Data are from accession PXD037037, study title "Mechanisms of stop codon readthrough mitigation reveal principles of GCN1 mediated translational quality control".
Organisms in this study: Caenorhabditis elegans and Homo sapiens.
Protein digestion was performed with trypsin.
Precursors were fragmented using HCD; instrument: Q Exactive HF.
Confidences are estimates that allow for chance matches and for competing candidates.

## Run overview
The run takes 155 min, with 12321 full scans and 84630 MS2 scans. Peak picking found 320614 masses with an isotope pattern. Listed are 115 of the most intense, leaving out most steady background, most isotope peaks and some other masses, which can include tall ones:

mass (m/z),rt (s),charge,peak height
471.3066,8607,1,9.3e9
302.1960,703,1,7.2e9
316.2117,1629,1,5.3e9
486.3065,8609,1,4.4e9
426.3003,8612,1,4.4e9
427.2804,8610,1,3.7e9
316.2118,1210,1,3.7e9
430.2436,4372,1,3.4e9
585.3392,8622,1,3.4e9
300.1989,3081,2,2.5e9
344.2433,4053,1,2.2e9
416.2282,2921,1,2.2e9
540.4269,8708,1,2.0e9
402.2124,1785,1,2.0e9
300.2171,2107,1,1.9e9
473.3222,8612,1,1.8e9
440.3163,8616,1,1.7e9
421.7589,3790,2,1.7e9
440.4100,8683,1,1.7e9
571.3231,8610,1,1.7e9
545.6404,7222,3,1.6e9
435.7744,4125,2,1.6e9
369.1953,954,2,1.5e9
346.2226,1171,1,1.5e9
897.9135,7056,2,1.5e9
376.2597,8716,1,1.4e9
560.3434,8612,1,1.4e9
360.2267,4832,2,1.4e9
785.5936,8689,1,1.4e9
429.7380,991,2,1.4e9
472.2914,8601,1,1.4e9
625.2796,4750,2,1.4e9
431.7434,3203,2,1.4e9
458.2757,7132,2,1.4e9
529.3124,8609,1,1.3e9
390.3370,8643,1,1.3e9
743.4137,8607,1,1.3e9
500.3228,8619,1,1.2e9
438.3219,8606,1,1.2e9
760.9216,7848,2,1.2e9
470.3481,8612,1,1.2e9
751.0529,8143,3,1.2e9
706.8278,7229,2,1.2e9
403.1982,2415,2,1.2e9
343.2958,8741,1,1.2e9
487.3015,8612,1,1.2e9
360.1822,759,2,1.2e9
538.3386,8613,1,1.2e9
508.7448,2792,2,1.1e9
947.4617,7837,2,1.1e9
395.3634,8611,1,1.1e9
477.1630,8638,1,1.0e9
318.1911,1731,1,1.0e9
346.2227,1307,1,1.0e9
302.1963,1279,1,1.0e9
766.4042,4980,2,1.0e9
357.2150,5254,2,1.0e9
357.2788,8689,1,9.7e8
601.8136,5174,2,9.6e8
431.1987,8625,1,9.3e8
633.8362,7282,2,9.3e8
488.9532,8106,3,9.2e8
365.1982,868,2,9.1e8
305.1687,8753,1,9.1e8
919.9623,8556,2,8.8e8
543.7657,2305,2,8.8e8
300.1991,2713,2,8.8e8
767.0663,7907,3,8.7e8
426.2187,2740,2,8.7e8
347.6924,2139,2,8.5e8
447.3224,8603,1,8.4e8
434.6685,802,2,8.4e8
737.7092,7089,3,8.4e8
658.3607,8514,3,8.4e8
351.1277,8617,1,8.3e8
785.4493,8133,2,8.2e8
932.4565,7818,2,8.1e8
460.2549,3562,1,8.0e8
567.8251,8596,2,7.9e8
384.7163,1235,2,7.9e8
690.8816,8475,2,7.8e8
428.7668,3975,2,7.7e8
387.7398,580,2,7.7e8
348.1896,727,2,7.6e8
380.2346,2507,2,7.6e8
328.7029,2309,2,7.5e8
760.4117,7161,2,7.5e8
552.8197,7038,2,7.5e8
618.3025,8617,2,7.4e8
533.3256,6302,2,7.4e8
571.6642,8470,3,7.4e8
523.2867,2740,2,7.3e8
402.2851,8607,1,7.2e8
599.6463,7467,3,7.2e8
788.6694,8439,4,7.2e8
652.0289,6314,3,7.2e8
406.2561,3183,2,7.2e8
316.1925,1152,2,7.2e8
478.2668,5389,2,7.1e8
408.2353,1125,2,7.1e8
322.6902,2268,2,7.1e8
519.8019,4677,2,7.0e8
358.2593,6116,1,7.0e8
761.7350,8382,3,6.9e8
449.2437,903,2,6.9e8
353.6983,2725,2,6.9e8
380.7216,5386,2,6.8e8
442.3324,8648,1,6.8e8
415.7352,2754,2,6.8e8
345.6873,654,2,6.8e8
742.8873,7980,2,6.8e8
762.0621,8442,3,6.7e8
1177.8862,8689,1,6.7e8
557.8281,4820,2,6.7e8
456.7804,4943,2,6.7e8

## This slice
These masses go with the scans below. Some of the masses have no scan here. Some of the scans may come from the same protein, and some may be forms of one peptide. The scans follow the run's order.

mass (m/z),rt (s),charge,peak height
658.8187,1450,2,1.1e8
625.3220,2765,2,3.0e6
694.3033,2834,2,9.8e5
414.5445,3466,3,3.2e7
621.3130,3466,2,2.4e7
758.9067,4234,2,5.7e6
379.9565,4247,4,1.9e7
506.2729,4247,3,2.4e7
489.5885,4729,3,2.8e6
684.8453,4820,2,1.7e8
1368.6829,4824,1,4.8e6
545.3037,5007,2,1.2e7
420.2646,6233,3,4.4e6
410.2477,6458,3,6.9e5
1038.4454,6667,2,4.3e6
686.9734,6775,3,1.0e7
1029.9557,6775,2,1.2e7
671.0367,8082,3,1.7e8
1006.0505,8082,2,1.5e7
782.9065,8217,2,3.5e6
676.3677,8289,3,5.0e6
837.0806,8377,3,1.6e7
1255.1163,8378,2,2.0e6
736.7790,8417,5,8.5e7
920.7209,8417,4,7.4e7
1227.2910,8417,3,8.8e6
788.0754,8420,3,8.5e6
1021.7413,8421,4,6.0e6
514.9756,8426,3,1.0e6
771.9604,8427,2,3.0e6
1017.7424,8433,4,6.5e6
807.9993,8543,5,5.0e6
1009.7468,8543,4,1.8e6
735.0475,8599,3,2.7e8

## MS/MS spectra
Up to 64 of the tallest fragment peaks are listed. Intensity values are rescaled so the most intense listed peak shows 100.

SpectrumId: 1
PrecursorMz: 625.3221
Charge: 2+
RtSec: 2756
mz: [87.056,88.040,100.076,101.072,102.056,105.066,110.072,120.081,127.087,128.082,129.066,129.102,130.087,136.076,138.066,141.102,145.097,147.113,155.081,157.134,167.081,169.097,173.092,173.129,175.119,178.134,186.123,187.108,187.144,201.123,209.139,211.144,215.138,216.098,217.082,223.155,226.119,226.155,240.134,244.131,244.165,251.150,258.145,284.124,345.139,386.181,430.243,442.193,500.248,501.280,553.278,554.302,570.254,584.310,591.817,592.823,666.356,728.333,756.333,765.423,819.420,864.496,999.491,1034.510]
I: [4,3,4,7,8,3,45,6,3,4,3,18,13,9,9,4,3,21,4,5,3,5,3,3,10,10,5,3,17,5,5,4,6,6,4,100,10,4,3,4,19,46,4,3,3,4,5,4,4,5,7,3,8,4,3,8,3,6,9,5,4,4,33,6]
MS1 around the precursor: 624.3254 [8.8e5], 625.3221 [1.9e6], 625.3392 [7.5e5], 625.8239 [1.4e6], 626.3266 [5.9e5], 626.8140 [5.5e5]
Top hit: HIPQSEQWPK 0.60; or anything else 0.40
From: Vitellogenin-5 (vit-5, P06125) (or a close relative), if the peptide is right
Peak labels:
101.072,immonium Q
102.056,immonium E
110.072,immonium H
129.102,y1-H2O
130.087,y1-NH3
147.113,y1
211.144,internal IP
216.098,internal QS
217.082,internal SE
223.155,a2
226.119,internal PQ
226.155,y2-H2O
244.165,y2
251.150,b2
345.139,internal QSE
430.243,y3
442.193,internal PQSE
500.248,y8^2+
570.254,internal PQSEQ
756.333,internal PQSEQW
999.491,y8

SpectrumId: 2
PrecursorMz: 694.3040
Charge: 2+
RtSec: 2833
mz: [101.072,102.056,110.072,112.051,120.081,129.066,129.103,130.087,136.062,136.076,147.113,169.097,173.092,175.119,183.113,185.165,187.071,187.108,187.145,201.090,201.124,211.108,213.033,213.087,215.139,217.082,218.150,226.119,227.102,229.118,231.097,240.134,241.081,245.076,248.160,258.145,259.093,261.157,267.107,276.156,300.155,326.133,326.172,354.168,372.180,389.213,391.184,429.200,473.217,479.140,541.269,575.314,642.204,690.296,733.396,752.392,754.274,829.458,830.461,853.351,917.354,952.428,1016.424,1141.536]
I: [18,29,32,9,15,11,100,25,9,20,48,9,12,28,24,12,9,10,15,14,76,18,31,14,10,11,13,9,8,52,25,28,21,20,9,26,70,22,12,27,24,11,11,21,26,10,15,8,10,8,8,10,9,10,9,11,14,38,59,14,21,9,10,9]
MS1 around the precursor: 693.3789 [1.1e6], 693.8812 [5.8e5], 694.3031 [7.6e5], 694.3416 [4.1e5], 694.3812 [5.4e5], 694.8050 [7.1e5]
Top hit: EEIVYSM[Oxidation]EN[Deamidated]EK 0.99
From: Vitellogenin-5 (vit-5, P06125) (or a close relative)
Peak labels:
102.056,a1
129.103,y1-H2O
130.087,y1-NH3
136.076,immonium Y
147.113,y1
231.097,a2
241.081,b2-H2O
258.145,y2-H2O
259.093,b2
276.156,y2
354.168,b3-H2O
372.180,b3
391.184,y3
690.296,y6-CH4SO
917.354,y7
952.428,y8-CH4SO
1016.424,y8

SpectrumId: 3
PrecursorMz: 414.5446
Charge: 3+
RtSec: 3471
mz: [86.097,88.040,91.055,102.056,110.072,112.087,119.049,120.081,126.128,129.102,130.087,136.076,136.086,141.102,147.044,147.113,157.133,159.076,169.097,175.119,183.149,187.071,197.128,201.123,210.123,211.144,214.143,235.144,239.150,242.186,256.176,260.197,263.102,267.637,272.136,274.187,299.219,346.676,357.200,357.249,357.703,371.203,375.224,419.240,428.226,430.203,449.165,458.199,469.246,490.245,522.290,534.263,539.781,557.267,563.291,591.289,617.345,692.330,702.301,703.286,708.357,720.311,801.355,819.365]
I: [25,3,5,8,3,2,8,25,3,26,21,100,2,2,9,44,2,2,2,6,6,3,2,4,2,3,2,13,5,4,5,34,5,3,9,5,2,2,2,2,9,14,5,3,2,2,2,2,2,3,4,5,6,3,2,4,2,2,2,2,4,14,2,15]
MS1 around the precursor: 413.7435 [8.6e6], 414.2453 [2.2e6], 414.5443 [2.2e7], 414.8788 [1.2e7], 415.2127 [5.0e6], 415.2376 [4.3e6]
Top hit: YVRN[Deamidated]GEFDIK 0.99
From: Vitellogenin-5 (vit-5, P06125) (or a close relative)
Peak labels:
86.097,immonium L/I
88.040,immonium D
102.056,immonium E
112.087,immonium R-NH3
120.081,immonium F
129.102,y1-H2O
130.087,y1-NH3
136.076,immonium Y
147.113,y1
159.076,internal GE-CO
187.071,internal GE
210.123,b3^2+
235.144,a2
242.186,y2-H2O
256.176,internal VR
260.197,y2
263.102,internal FD
267.637,b4^2+
272.136,internal RN[Deamidated]
371.203,internal VRN[Deamidated]
375.224,y3
419.240,b3
428.226,internal VRN[Deamidated]G
449.165,internal N[Deamidated]GEF
458.199,internal RN[Deamidated]GE
490.245,y8^2+
522.290,y4
534.263,b4
539.781,y9^2+
563.291,a5
591.289,b5
708.357,y6

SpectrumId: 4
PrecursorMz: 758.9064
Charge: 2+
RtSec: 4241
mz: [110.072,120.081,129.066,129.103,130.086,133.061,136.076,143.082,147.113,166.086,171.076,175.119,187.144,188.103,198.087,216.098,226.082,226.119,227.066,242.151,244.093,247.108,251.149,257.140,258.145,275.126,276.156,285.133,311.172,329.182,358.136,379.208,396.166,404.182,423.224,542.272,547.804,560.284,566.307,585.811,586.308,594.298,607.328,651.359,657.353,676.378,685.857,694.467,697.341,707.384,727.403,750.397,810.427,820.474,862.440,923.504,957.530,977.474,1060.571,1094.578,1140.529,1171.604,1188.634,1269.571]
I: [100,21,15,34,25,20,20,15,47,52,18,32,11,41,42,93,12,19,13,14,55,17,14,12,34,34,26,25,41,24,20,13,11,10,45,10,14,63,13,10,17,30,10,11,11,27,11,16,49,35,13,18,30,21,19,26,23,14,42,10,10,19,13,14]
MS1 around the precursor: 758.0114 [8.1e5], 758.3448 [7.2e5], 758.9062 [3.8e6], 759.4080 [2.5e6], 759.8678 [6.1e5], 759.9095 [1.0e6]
Top hit: NTIQHLIHHFEK 0.99
From: Vitellogenin-5 (vit-5, P06125) (or a close relative)
Peak labels:
110.072,immonium H
120.081,immonium F
129.103,y1-H2O
130.086,y1-NH3
147.113,y1
188.103,a2
198.087,b2-H2O
216.098,b2
242.151,internal IQ
251.149,internal HL
257.140,internal HF-CO
258.145,y2-H2O
275.126,internal HH
276.156,y2
285.133,internal HF
311.172,b3-H2O
329.182,b3
379.208,internal IQH
423.224,y3
542.272,y4-H2O
547.804,b9^2+
560.284,y4
566.307,a5
585.811,y9-H2O^2+
586.308,y9-NH3^2+
594.298,b5
651.359,y10^2+
685.857,b11^2+
697.341,y5
707.384,b6
750.397,precursor-NH3^2+
810.427,y6
820.474,b7
923.504,y7
957.530,b8
1060.571,y8
1094.578,b9
1171.604,y9-NH3
1188.634,y9

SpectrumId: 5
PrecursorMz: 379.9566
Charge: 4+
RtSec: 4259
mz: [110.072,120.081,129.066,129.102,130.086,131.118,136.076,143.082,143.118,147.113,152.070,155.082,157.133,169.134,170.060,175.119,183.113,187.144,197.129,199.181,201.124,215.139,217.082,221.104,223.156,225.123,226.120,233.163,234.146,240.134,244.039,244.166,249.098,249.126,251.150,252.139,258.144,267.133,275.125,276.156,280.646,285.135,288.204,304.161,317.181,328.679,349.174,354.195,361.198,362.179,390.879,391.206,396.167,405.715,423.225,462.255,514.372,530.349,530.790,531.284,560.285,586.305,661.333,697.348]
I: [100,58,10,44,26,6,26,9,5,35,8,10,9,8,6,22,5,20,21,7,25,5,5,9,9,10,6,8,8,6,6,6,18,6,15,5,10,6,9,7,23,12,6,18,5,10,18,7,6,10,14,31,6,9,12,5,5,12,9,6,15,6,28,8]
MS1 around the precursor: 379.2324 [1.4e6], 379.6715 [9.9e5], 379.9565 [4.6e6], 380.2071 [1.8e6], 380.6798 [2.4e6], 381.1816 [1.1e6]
Same neutral mass as scan 4, in a different charge state and at about the same time. Shared peaks include scan 4's y1, y2, y3, y4 and y5.
Top hit: NTIQHLIHHFEK 0.99
From: Vitellogenin-5 (vit-5, P06125) (or a close relative)
Peak labels:
110.072,immonium H
120.081,immonium F
129.102,y1-H2O
130.086,y1-NH3
147.113,y1
258.144,y2-H2O
276.156,y2
280.646,y4^2+
349.174,y5^2+
354.195,b6^2+
405.715,y6^2+
423.225,y3
462.255,y7^2+
530.790,y8^2+
560.285,y4
586.305,y9-NH3^2+
697.348,y5

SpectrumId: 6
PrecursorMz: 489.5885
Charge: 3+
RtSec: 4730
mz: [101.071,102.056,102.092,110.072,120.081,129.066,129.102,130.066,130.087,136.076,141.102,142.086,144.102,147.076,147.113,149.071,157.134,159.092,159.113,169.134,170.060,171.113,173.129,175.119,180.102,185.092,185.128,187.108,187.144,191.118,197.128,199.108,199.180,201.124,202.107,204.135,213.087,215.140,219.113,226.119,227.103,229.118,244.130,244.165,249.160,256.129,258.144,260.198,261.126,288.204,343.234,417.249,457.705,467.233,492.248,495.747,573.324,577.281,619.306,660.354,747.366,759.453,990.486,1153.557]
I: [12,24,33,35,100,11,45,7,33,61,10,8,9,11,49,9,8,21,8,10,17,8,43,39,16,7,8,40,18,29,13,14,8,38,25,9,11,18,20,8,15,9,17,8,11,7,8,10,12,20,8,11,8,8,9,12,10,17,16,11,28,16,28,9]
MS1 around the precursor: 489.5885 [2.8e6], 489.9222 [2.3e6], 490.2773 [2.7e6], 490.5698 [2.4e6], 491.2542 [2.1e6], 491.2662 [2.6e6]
Top hit: LSLYGK[Carboxymethyl]QSDELR 0.75; or anything else 0.25
From: Vitellogenin-5 (vit-5, P06125) (or a close relative), if the peptide is right
Peak labels:
101.071,immonium Q
102.056,immonium E
136.076,immonium Y
173.129,a2
175.119,y1
201.124,b2
288.204,y2
417.249,y3
467.233,y7^2+
495.747,y8^2+
577.281,y9^2+
619.306,y5
747.366,y6
990.486,y8
1153.557,y9

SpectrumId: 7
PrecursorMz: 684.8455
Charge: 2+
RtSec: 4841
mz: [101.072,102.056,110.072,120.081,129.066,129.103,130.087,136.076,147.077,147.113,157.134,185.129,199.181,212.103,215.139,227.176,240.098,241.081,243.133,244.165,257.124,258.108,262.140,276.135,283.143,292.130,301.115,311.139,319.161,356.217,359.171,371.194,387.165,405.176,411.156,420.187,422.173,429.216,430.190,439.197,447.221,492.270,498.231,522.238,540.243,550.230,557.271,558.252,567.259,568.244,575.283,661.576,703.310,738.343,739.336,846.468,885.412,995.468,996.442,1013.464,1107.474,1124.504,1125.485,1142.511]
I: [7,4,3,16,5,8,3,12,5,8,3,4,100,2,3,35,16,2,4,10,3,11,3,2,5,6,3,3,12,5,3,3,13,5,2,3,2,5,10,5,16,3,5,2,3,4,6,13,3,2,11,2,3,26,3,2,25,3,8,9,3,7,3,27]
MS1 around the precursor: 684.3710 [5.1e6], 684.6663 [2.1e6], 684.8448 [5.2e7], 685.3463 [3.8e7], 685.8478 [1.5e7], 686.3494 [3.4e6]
Top hit: LIEQFYQQGDK 0.99
From: Vitellogenin-5 (vit-5, P06125)
Peak labels:
101.072,immonium Q
102.056,immonium E
120.081,immonium F
129.103,y1-H2O
130.087,y1-NH3
136.076,immonium Y
147.113,y1
199.181,a2
215.139,internal IE-CO
227.176,b2
240.098,internal EQ-H2O
243.133,internal IE
257.124,internal QQ
258.108,internal EQ
262.140,y2
276.135,internal QF
283.143,internal FY-CO
292.130,internal YQ
301.115,internal QGD
311.139,internal FY
319.161,y3
356.217,b3
371.194,internal IEQ
387.165,internal EQF-H2O
405.176,internal EQF
420.187,internal YQQ
430.190,y4-NH3
439.197,internal QFY
447.221,y4
498.231,y8-H2O^2+
557.271,y5-H2O
558.252,y5-NH3
567.259,internal QFYQ
568.244,internal EQFY
575.283,y5
738.343,y6
885.412,y7
995.468,y8-H2O
996.442,y8-NH3
1013.464,y8
1124.504,y9-H2O
1125.485,y9-NH3
1142.511,y9

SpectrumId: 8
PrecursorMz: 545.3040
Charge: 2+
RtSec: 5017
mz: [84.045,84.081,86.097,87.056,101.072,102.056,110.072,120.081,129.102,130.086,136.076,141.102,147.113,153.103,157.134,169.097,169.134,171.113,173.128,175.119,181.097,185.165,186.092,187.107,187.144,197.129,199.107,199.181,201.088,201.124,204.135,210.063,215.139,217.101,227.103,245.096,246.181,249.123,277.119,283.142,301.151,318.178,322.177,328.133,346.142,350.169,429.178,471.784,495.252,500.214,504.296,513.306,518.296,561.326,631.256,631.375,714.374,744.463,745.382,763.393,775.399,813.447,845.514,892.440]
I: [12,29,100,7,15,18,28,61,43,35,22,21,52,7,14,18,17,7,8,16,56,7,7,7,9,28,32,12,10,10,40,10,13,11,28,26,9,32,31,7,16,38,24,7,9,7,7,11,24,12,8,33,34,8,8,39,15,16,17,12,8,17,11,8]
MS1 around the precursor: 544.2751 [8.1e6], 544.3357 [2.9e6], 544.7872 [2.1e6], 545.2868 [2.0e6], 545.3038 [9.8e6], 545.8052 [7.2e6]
Top hit: M[Oxidation]PTILSINGK 0.99
From: Vitellogenin-5 (vit-5, P06125) (or a close relative)
Peak labels:
84.081,immonium K-NH3
86.097,immonium L/I
87.056,immonium N
129.102,y1-H2O
130.086,y1-NH3
147.113,y1
181.097,b2-CH4SO
187.107,y2-NH3
204.135,y2
217.101,a2
245.096,b2
301.151,y3-NH3
318.178,y3
328.133,b3-H2O
346.142,b3
471.784,y9^2+
513.306,precursor-CH4SO^2+
518.296,y5
631.375,y6
744.463,y7
845.514,y8

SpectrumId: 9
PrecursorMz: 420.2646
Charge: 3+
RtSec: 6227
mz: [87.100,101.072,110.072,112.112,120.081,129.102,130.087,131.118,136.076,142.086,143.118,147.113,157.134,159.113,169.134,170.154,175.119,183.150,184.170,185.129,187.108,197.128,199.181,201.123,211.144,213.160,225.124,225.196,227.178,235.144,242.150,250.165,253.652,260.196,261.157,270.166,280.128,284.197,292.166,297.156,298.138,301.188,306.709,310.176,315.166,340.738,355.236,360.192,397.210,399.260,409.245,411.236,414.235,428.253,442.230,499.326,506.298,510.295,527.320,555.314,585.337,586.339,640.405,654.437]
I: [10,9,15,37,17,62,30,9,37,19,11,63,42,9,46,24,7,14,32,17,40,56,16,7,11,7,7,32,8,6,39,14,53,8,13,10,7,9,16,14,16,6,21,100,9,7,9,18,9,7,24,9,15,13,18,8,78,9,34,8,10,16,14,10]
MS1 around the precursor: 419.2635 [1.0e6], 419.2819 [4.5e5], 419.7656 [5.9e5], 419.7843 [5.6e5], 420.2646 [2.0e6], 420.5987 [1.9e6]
Top hit: IQK[Carboxymethyl]VLLPVYK 0.75; or anything else 0.25
From: Vitellogenin-5 (vit-5, P06125) (or a close relative), if the peptide is right
Peak labels:
101.072,immonium Q
129.102,y1-H2O
130.087,y1-NH3
136.076,immonium Y
147.113,y1
225.124,b2-NH3
242.150,b2
253.652,y4^2+
292.166,y2-H2O
310.176,y2
360.192,internal PVY
399.260,internal K[Carboxymethyl]VL
409.245,y3
414.235,internal QK[Carboxymethyl]V
428.253,b3
499.326,a4
506.298,y4
510.295,b4-NH3
527.320,b4
640.405,b5

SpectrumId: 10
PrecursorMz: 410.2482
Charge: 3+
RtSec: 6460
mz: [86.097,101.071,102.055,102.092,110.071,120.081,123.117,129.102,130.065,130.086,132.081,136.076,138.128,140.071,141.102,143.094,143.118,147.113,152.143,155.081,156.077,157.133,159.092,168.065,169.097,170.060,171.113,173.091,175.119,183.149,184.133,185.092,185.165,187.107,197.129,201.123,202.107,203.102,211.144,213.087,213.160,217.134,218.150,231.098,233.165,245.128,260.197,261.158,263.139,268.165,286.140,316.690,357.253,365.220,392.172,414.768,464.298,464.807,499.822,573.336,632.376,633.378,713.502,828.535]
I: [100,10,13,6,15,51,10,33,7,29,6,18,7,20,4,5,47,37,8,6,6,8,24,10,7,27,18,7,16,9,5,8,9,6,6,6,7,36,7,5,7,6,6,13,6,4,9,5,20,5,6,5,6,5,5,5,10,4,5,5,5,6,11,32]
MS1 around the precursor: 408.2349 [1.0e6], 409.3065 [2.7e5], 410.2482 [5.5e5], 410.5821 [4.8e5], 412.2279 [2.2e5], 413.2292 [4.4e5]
Top hit: TEAVDALRLLK 0.99
From: Vitellogenin-5 (vit-5, P06125) (or a close relative)
Peak labels:
86.097,immonium L/I
102.055,immonium E
129.102,y1-H2O
130.086,y1-NH3
147.113,y1
203.102,a2
213.087,b2-H2O
231.098,b2
260.197,y2
286.140,internal AVD
357.253,y6^2+
414.768,y7^2+
464.298,y8^2+
499.822,y9^2+
713.502,y6
828.535,y7

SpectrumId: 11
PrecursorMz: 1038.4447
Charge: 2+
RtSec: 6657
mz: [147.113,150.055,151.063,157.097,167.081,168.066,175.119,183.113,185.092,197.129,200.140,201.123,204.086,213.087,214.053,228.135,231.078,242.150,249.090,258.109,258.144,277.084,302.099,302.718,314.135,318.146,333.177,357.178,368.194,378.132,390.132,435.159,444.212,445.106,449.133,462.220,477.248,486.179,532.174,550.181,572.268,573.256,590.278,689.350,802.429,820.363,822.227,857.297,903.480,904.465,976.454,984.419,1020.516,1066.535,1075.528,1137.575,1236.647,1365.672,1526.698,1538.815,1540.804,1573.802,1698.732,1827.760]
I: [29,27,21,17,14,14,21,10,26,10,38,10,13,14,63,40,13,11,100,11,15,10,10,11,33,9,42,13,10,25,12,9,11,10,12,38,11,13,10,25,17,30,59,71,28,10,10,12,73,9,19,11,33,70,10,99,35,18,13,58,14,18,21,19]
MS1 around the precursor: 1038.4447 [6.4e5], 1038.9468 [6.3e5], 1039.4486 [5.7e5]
Top hit: no confident match

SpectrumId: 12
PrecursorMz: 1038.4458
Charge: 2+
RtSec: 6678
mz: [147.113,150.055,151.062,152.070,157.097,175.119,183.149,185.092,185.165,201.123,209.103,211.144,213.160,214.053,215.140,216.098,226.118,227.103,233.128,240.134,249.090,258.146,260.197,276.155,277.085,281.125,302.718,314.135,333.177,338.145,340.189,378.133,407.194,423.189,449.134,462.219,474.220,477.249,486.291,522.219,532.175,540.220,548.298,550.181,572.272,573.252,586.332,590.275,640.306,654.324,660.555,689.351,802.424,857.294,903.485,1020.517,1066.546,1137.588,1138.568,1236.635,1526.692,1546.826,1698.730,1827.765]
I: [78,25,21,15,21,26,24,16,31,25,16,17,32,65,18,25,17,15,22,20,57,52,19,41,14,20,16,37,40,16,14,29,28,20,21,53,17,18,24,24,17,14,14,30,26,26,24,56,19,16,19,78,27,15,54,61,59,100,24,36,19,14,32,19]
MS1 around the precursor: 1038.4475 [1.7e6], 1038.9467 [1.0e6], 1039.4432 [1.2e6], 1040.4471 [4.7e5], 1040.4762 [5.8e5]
Top hit: unidentified

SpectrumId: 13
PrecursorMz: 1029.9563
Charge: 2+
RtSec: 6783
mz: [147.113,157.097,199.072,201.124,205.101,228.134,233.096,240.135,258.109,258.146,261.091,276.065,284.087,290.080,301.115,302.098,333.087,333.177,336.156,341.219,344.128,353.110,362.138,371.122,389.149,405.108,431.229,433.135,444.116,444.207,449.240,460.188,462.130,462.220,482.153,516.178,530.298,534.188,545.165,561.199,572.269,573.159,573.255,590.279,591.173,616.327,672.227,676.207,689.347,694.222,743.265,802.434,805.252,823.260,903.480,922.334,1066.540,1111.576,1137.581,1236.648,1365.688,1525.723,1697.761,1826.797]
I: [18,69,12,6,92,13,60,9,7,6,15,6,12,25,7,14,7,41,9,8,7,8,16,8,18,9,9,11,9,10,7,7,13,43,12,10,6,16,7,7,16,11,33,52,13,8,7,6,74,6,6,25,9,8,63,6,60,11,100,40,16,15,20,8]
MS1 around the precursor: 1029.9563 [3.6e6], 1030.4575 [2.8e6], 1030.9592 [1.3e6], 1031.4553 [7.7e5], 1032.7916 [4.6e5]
Top hit: TMEGDC[Carbamidomethyl]EVAYTIVQEGEK 0.99
From: Vitellogenin-5 (vit-5, P06125) (or a close relative)
Peak labels:
147.113,y1
205.101,a2
228.134,internal VQ
233.096,b2
258.109,internal QE
258.146,y2-H2O
261.091,internal ME
276.065,internal DC[Carbamidomethyl]
284.087,internal EGD-H2O
290.080,internal C[Carbamidomethyl]E
302.098,internal EGD
333.087,internal GDC[Carbamidomethyl]
333.177,y3
336.156,internal AYT
341.219,internal IVQ
344.128,b3-H2O
362.138,b3
389.149,internal C[Carbamidomethyl]EV
405.108,internal DC[Carbamidomethyl]E
444.207,y4-H2O
449.240,internal AYTI
460.188,internal C[Carbamidomethyl]EVA
462.130,internal EGDC[Carbamidomethyl]
462.220,y4
516.178,b5-H2O
534.188,b5
572.269,y5-H2O
573.255,y5-NH3
590.279,y5
676.207,b6-H2O
689.347,y6
694.222,b6
802.434,y7
805.252,b7-H2O
823.260,b7
903.480,y8
922.334,b8
1066.540,y9
1137.581,y10
1236.648,y11
1365.688,y12
1525.723,y13
1697.761,y15

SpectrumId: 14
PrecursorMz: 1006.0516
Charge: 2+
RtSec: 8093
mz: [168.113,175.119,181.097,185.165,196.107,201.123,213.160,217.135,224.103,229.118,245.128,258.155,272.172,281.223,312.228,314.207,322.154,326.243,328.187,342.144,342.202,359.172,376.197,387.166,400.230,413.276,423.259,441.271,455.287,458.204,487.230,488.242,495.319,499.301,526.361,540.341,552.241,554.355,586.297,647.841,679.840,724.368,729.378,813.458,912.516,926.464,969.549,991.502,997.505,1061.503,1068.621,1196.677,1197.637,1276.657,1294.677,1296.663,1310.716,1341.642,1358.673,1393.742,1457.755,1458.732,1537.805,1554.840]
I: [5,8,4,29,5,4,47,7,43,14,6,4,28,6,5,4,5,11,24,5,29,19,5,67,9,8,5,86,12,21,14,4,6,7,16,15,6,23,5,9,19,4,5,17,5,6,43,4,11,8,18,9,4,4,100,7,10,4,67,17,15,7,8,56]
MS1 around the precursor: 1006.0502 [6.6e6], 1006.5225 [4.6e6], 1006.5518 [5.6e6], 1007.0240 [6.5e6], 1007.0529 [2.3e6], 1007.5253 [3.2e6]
Top hit: LVLDIVPTVATTHVTEM[Oxidation]R 0.99
From: Vitellogenin-5 (vit-5, P06125) (or a close relative)
Peak labels:
175.119,y1
185.165,a2
213.160,b2
258.155,y2-CH4SO
322.154,y2
326.243,b3
328.187,internal VLD
342.202,internal LDI
413.276,a4
423.259,b4-H2O
441.271,b4
526.361,a5
552.241,y4
554.355,b5
647.841,y12-CH4SO^2+
679.840,y12^2+
724.368,y6-CH4SO
729.378,y13^2+
926.464,y8-CH4SO
997.505,y9-CH4SO
1061.503,y9
1294.677,y12-CH4SO
1341.642,y12-NH3
1358.673,y12
1393.742,y13-CH4SO

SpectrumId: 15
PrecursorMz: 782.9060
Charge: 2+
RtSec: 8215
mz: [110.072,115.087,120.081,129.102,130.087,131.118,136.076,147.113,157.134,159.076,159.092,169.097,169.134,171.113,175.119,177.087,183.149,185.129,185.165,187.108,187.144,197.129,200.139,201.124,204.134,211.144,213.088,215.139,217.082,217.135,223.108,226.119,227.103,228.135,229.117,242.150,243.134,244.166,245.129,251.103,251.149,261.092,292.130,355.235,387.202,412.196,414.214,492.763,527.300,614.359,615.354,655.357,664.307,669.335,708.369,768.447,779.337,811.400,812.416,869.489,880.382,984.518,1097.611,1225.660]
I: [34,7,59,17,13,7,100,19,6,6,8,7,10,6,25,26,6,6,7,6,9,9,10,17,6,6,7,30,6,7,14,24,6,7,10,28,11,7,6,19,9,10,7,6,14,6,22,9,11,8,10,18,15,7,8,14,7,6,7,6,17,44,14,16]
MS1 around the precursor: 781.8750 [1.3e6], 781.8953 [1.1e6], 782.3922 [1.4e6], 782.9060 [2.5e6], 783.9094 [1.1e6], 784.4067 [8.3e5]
Top hit: YIHLQLTDIQYSA 0.99
From: Vitellogenin-5 (vit-5, P06125)
Peak labels:
110.072,immonium H
136.076,immonium Y
159.076,y2-H2O
177.087,y2
355.235,internal LQL
414.214,b3
492.763,b8^2+
527.300,b4
655.357,b5
768.447,b6
869.489,b7
984.518,b8
1097.611,b9
1225.660,b10

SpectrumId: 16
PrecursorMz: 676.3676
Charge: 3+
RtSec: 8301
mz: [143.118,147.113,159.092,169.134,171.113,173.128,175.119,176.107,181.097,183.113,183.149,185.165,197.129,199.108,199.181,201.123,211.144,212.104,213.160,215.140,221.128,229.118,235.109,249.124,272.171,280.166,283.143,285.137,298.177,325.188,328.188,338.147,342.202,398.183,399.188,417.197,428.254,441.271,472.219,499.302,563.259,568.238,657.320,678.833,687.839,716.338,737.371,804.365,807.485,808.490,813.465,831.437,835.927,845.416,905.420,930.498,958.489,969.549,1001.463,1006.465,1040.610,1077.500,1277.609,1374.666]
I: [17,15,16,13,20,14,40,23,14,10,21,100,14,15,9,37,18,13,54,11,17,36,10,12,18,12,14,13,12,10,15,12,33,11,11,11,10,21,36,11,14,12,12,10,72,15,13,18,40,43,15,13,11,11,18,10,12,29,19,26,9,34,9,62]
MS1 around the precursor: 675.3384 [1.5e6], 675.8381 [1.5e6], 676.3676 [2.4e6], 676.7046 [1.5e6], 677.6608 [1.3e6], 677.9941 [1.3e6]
Compared with scan 14, this peptide measures about 15.99 Da heavier. The peaks in common include scan 14's b2, b4 and y1. Shifted by that mass, divided by the ion's charge: scan 14's y2 to 338.147, y4 to 568.238, y9 to 1077.500, y12 to 1374.666, y12^2+ to 687.839.
Top hit: LVLDIVPTVATTHVTEM[Dioxidation]R 0.90
From: Vitellogenin-5 (vit-5, P06125) (or a close relative)
Peak labels:
175.119,y1
185.165,a2
213.160,b2
280.166,internal VPT-H2O
298.177,internal VPT
328.188,internal VLD
338.147,y2
342.202,internal LDI
441.271,b4
568.238,y4
678.833,y12-H2O^2+
687.839,y12^2+
737.371,y13^2+
804.365,y6
905.420,y7
1006.465,y8
1077.500,y9
1277.609,y11
1374.666,y12

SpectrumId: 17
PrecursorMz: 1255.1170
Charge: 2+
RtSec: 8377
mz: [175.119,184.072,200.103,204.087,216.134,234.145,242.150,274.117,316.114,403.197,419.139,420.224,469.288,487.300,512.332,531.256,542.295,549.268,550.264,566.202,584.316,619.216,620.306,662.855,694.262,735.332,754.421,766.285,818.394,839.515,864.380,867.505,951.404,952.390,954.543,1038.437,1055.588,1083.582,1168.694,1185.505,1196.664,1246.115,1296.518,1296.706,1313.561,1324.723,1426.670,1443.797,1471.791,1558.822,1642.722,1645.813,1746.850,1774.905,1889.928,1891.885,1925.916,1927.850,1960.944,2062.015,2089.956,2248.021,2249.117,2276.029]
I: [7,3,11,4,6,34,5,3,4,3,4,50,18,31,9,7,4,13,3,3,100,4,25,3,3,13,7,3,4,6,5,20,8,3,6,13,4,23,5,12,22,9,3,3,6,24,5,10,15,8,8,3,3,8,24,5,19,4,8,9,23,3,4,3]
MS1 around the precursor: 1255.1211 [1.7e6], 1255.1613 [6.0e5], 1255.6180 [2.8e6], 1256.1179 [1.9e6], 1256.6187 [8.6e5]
Top hit: AQIRN[Deamidated]GLISEIQFSSEDAEWSK 0.98
From: Vitellogenin-5 (vit-5, P06125)
Peak labels:
200.103,b2
216.134,y2-H2O
234.145,y2
242.150,internal QI
274.117,internal WS
316.114,internal EDA
403.197,y3-NH3
419.139,internal SSED
420.224,y3
469.288,b4
531.256,y4-H2O
549.268,y4
584.316,b5
620.306,y5
735.332,y6
754.421,b7
839.515,a8
864.380,y7
867.505,b8
951.404,y8
954.543,b9
1038.437,y9
1055.588,a10
1083.582,b10
1185.505,y10
1196.664,b11
1246.115,precursor-H2O^2+
1313.561,y11
1324.723,b12
1443.797,a13
1471.791,b13
1558.822,b14
1642.722,y14
1774.905,b16
1889.928,b17
1925.916,y17

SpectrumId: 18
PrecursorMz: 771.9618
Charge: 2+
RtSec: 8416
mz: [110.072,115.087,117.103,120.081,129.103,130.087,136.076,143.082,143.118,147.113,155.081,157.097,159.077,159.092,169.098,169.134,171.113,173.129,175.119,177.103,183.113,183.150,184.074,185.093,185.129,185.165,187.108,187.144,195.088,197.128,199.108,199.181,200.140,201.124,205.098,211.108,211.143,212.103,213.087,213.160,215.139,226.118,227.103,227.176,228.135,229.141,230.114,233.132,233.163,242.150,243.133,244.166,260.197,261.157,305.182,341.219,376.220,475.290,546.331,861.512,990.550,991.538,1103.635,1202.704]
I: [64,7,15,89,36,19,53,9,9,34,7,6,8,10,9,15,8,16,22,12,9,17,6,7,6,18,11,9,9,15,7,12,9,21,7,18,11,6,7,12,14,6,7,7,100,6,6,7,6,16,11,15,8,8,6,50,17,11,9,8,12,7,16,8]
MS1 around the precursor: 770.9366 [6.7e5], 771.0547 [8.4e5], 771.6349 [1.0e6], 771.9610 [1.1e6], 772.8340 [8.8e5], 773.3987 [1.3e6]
Top hit: VQLVIETTLAVAGTK 0.99
From: Vitellogenin-5 (vit-5, P06125) (or a close relative)
Peak labels:
129.103,y1-H2O
130.087,y1-NH3
147.113,y1
200.140,a2
211.108,b2-NH3
212.103,internal AGT-H2O
228.135,b2
230.114,internal AGT
242.150,internal AVA
305.182,y3
341.219,b3
376.220,y4
475.290,y5
546.331,y6
861.512,y9
990.550,y10
1103.635,y11
1202.704,y12

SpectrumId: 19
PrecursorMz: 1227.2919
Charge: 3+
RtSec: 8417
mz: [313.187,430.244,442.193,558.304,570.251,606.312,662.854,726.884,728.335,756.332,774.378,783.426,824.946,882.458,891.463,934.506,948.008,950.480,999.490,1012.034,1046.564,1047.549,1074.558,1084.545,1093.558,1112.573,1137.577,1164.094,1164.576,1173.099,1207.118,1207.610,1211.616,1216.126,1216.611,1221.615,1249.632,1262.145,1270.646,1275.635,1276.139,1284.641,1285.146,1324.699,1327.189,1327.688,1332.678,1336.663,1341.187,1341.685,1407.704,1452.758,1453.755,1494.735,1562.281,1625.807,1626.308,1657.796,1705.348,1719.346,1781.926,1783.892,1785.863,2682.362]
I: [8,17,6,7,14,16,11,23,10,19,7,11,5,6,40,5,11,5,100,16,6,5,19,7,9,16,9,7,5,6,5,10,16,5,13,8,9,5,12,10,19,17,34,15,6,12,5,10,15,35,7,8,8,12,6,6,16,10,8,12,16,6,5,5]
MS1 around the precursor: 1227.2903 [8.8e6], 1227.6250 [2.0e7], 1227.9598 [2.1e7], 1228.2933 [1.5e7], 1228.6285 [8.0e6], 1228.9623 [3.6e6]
Top hit: LQAVDDRYIHLQLTDIQYSASHIPQSEQWPK 0.99
From: Vitellogenin-5 (vit-5, P06125)
Peak labels:
313.187,b3
430.244,y3
442.193,internal PQSE
558.304,y4
570.251,internal PQSEQ
606.312,b10^2+
662.854,b11^2+
726.884,b12^2+
756.332,internal PQSEQW
774.378,y6
783.426,b13^2+
824.946,b14-H2O^2+
882.458,b15-H2O^2+
891.463,b15^2+
948.008,b16^2+
999.490,y8
1012.034,b17^2+
1046.564,a9
1074.558,b9
1093.558,b18^2+
1112.573,y9
1164.094,b20-NH3^2+
1207.118,b21-H2O^2+
1207.610,b21-NH3^2+
1211.616,b10
1216.126,b21^2+
1221.615,precursor-NH3^3+
1249.632,y10
1275.635,b22-H2O^2+
1276.139,b22-NH3^2+
1284.641,b22^2+
1285.146,b22^2+ isotope
1324.699,b11
1332.678,b23-NH3^2+
1336.663,y11
1341.187,b23^2+
1341.685,b23^2+ isotope
1407.704,y12
1452.758,b12
1453.755,b25^2+
1494.735,y13
1625.807,b28^2+
1626.308,b28^2+ isotope
1657.796,y14
1781.926,b15
1783.892,y30^2+
1785.863,y15

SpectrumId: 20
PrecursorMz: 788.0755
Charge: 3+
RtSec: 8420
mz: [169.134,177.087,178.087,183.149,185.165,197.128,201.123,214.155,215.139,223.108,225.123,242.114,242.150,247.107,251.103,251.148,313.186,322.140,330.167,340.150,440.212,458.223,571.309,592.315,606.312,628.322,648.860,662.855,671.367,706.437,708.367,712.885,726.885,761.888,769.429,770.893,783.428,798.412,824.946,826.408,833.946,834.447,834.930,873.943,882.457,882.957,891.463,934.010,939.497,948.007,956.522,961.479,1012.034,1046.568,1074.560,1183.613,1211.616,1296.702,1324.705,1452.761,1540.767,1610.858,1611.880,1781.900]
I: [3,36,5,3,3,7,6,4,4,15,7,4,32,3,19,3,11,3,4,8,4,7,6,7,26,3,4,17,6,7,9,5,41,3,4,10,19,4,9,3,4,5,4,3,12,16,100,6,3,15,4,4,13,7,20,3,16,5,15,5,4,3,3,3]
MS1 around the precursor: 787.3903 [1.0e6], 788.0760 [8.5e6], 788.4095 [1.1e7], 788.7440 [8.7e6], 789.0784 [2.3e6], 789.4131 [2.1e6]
Compared with scan 15, this peptide measures about 797.41 Da heavier. Shared peaks include scan 15's y2. Moved by the same mass, divided by the ion's charge: scan 15's b3 to 1211.616 (b10 here), b4 to 1324.705 (b11 here), b5 to 1452.761 (b12 here), b8^2+ to 891.463 (b15^2+ here).
Top hit: LQAVDDRYIHLQLTDIQYSA 0.99
From: Vitellogenin-5 (vit-5, P06125)
Peak labels:
177.087,y2
197.128,internal LT-H2O
214.155,a2
215.139,internal LT
223.108,internal YS-CO
225.123,b2-NH3
242.150,b2
251.103,internal YS
313.186,b3
322.140,y3-H2O
330.167,internal LTD
340.150,y3
458.223,internal QLTD
606.312,b10^2+
662.855,b11^2+
726.885,b12^2+
783.428,b13^2+
798.412,b7
824.946,b14-H2O^2+
833.946,b14^2+
834.447,b14^2+ isotope
882.457,b15-H2O^2+
882.957,b15-NH3^2+
891.463,b15^2+
939.497,b16-NH3^2+
948.007,b16^2+
961.479,b8
1012.034,b17^2+
1046.568,a9
1074.560,b9
1211.616,b10
1296.702,a11
1324.705,b11
1452.761,b12

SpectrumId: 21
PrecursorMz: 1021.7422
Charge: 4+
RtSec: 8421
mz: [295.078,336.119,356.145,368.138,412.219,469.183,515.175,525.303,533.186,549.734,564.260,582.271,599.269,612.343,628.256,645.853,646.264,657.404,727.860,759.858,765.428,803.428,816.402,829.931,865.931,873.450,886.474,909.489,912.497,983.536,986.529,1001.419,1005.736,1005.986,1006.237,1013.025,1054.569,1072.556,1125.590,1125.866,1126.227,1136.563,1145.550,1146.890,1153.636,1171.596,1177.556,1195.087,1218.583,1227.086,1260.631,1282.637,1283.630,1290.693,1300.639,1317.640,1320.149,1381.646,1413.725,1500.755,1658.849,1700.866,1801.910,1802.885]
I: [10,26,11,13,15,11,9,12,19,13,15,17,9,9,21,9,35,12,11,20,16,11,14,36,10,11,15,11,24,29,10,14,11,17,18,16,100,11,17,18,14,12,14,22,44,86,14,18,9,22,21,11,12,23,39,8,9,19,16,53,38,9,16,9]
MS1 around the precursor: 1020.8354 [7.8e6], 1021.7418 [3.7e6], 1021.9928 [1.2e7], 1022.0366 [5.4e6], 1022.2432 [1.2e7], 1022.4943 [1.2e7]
Top hit: M[Dioxidation]MHTIPEEPVLAHIVSQM[Oxidation]ENESNQHVAAFTYNVLR 0.20; or MM[Dioxidation]HTIPEEPVLAHIVSQM[Oxidation]ENESNQHVAAFTYNVLR 0.20; or anything else 0.60
From: Vitellogenin-5 (vit-5, P06125) (or a close relative), if the peptide is right
Peak labels, taking the likeliest candidate:
295.078,b2
356.145,internal PEE
515.175,b4-H2O
533.186,b4
549.734,b9^2+
599.269,b10^2+
628.256,b5-H2O
645.853,y11^2+
646.264,b5
759.858,b13^2+
765.428,y6
816.402,b14^2+
865.931,b15^2+
912.497,y7
983.536,y8
1001.419,b8
1005.736,precursor-CH4SO^4+
1005.986,precursor-CH4SO^4+ isotope
1006.237,precursor-CH4SO^4+ 2nd isotope
1054.569,y9
1145.550,y20-CH4SO^2+
1146.890,y30^3+
1153.636,y10
1177.556,y20^2+
1195.087,y21-CH4SO^2+
1218.583,y21-NH3^2+
1227.086,y21^2+
1283.630,y22^2+
1290.693,y11
1381.646,b12

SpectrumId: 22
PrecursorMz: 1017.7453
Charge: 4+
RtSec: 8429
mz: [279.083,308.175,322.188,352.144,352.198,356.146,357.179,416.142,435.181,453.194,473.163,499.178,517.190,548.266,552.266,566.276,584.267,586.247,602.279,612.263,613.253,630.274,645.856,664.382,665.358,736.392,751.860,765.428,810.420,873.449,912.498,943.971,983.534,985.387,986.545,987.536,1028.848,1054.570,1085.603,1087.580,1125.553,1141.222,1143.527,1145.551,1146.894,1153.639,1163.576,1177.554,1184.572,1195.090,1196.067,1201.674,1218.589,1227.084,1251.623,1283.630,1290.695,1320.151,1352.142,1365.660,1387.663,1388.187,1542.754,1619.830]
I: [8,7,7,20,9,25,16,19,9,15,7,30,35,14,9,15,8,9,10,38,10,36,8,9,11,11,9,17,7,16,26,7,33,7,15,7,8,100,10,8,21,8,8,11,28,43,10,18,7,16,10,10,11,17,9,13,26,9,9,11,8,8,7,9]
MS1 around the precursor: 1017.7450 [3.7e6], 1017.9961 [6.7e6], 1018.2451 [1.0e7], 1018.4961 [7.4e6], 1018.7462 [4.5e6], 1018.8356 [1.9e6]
Top hit: M[Oxidation]MHTIPEEPVLAHIVSQM[Oxidation]ENESNQHVAAFTYNVLR 0.80; or MM[Oxidation]HTIPEEPVLAHIVSQM[Oxidation]ENESNQHVAAFTYNVLR 0.20
From: Vitellogenin-5 (vit-5, P06125) (or a close relative)
Peak labels, taking the likeliest candidate:
279.083,b2
308.175,internal HVA
322.188,internal LAH
352.144,b3-CH4SO
352.198,internal HTI
356.146,internal PEE
416.142,b3
453.194,b4-CH4SO
499.178,b4-H2O
517.190,b4
552.266,internal PEEPV
566.276,b5-CH4SO
602.279,a5
612.263,b5-H2O
630.274,b5
645.856,y11^2+
664.382,y5
751.860,b13^2+
765.428,y6
810.420,y14^2+
912.498,y7
983.534,y8
1054.570,y9
1145.551,y20-CH4SO^2+
1146.894,y30^3+
1153.639,y10
1177.554,y20^2+
1195.090,y21-CH4SO^2+
1227.084,y21^2+
1251.623,y22-CH4SO^2+
1283.630,y22^2+
1290.695,y11
1320.151,y23-CH4SO^2+
1352.142,y23^2+
1365.660,b12
1387.663,y24^2+
1619.830,y14

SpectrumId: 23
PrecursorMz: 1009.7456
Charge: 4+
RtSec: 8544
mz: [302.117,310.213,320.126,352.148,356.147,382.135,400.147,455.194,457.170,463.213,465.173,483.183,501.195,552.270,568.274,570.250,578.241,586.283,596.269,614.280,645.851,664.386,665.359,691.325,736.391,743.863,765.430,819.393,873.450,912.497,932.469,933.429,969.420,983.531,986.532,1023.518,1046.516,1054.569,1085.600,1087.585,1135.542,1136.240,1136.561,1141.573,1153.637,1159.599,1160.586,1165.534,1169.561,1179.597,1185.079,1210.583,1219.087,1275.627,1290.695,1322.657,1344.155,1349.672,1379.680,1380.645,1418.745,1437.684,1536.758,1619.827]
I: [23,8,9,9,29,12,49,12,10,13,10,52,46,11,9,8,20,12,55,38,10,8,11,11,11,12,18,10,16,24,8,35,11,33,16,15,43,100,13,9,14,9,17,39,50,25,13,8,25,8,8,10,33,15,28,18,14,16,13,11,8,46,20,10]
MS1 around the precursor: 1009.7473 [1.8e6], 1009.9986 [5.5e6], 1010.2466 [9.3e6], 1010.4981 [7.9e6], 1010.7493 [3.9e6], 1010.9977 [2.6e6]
Top hit: MMHTIPEEPVLAHIVSQMENESNQHVAAFTYNVLR 0.99
From: Vitellogenin-5 (vit-5, P06125) (or a close relative)
Peak labels:
310.213,internal PVL
356.147,internal PEE
382.135,b3-H2O
400.147,b3
483.183,b4-H2O
501.195,b4
552.270,internal PEEPV
586.283,a5
596.269,b5-H2O
614.280,b5
645.851,y11^2+
664.386,y5
743.863,b13^2+
765.430,y6
912.497,y7
969.420,b8
983.531,y8
1054.569,y9
1135.542,b20-H2O^2+
1141.573,y30^3+
1153.637,y10
1165.534,b10
1169.561,y20^2+
1210.583,y21-NH3^2+
1219.087,y21^2+
1275.627,y22^2+
1290.695,y11
1344.155,y23^2+
1349.672,b12
1379.680,y24^2+
1418.745,y12
1619.827,y14

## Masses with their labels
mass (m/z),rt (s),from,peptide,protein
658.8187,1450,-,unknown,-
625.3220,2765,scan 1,HIPQSEQWPK (uncertain),"vit-5 (or a close relative), if the peptide is right"
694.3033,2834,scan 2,EEIVYSM[Oxidation]EN[Deamidated]EK,vit-5 (or a close relative)
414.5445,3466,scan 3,YVRN[Deamidated]GEFDIK,vit-5 (or a close relative)
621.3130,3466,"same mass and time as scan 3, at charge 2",YVRN[Deamidated]GEFDIK,vit-5 (or a close relative)
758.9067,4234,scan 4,NTIQHLIHHFEK,vit-5 (or a close relative)
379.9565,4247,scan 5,NTIQHLIHHFEK,vit-5 (or a close relative)
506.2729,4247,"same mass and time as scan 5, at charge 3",NTIQHLIHHFEK,vit-5 (or a close relative)
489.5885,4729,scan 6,LSLYGK[Carboxymethyl]QSDELR (uncertain),"vit-5 (or a close relative), if the peptide is right"
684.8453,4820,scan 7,LIEQFYQQGDK,vit-5
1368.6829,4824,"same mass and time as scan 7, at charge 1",LIEQFYQQGDK,vit-5
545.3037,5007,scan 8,M[Oxidation]PTILSINGK,vit-5 (or a close relative)
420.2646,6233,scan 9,IQK[Carboxymethyl]VLLPVYK (uncertain),"vit-5 (or a close relative), if the peptide is right"
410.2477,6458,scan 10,TEAVDALRLLK,vit-5 (or a close relative)
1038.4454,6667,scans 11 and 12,unknown,-
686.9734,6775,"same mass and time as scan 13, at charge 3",TMEGDC[Carbamidomethyl]EVAYTIVQEGEK,vit-5 (or a close relative)
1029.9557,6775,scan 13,TMEGDC[Carbamidomethyl]EVAYTIVQEGEK,vit-5 (or a close relative)
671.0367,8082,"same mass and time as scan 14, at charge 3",LVLDIVPTVATTHVTEM[Oxidation]R,vit-5 (or a close relative)
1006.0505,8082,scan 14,LVLDIVPTVATTHVTEM[Oxidation]R,vit-5 (or a close relative)
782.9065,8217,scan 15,YIHLQLTDIQYSA,vit-5
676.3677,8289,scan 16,LVLDIVPTVATTHVTEM[Dioxidation]R,vit-5 (or a close relative)
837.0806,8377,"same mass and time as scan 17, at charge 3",AQIRN[Deamidated]GLISEIQFSSEDAEWSK,vit-5
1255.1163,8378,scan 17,AQIRN[Deamidated]GLISEIQFSSEDAEWSK,vit-5
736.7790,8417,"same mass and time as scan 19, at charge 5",LQAVDDRYIHLQLTDIQYSASHIPQSEQWPK,vit-5
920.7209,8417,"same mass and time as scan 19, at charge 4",LQAVDDRYIHLQLTDIQYSASHIPQSEQWPK,vit-5
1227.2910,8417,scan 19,LQAVDDRYIHLQLTDIQYSASHIPQSEQWPK,vit-5
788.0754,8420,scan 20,LQAVDDRYIHLQLTDIQYSA,vit-5
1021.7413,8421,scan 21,M[Dioxidation]MHTIPEEPVLAHIVSQM[Oxidation]ENESNQHVAAFTYNVLR (only a guess),"vit-5 (or a close relative), if the peptide is right"
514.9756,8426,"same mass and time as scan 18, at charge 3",VQLVIETTLAVAGTK,vit-5 (or a close relative)
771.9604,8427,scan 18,VQLVIETTLAVAGTK,vit-5 (or a close relative)
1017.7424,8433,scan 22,M[Oxidation]MHTIPEEPVLAHIVSQM[Oxidation]ENESNQHVAAFTYNVLR (site uncertain),vit-5 (or a close relative)
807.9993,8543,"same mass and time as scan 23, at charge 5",MMHTIPEEPVLAHIVSQMENESNQHVAAFTYNVLR,vit-5 (or a close relative)
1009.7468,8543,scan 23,MMHTIPEEPVLAHIVSQMENESNQHVAAFTYNVLR,vit-5 (or a close relative)
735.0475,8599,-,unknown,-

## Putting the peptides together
- Scans 2, 3, 4, 5, 7, 8, 10, 13, 14, 15, 16, 17, 18, 19, 20, 22 and 23: 14 peptides of Vitellogenin-5 (vit-5, P06125). These scans cover residues 60-90, 113-134, 177-194, 294-315, 384-410, 541-551, 583-617, 795-804, 845-854 and 866-883 of its 1603 residues. 9 of the peptides could also come from a close relative. Scans 1, 6, 9 and 21 may belong here too.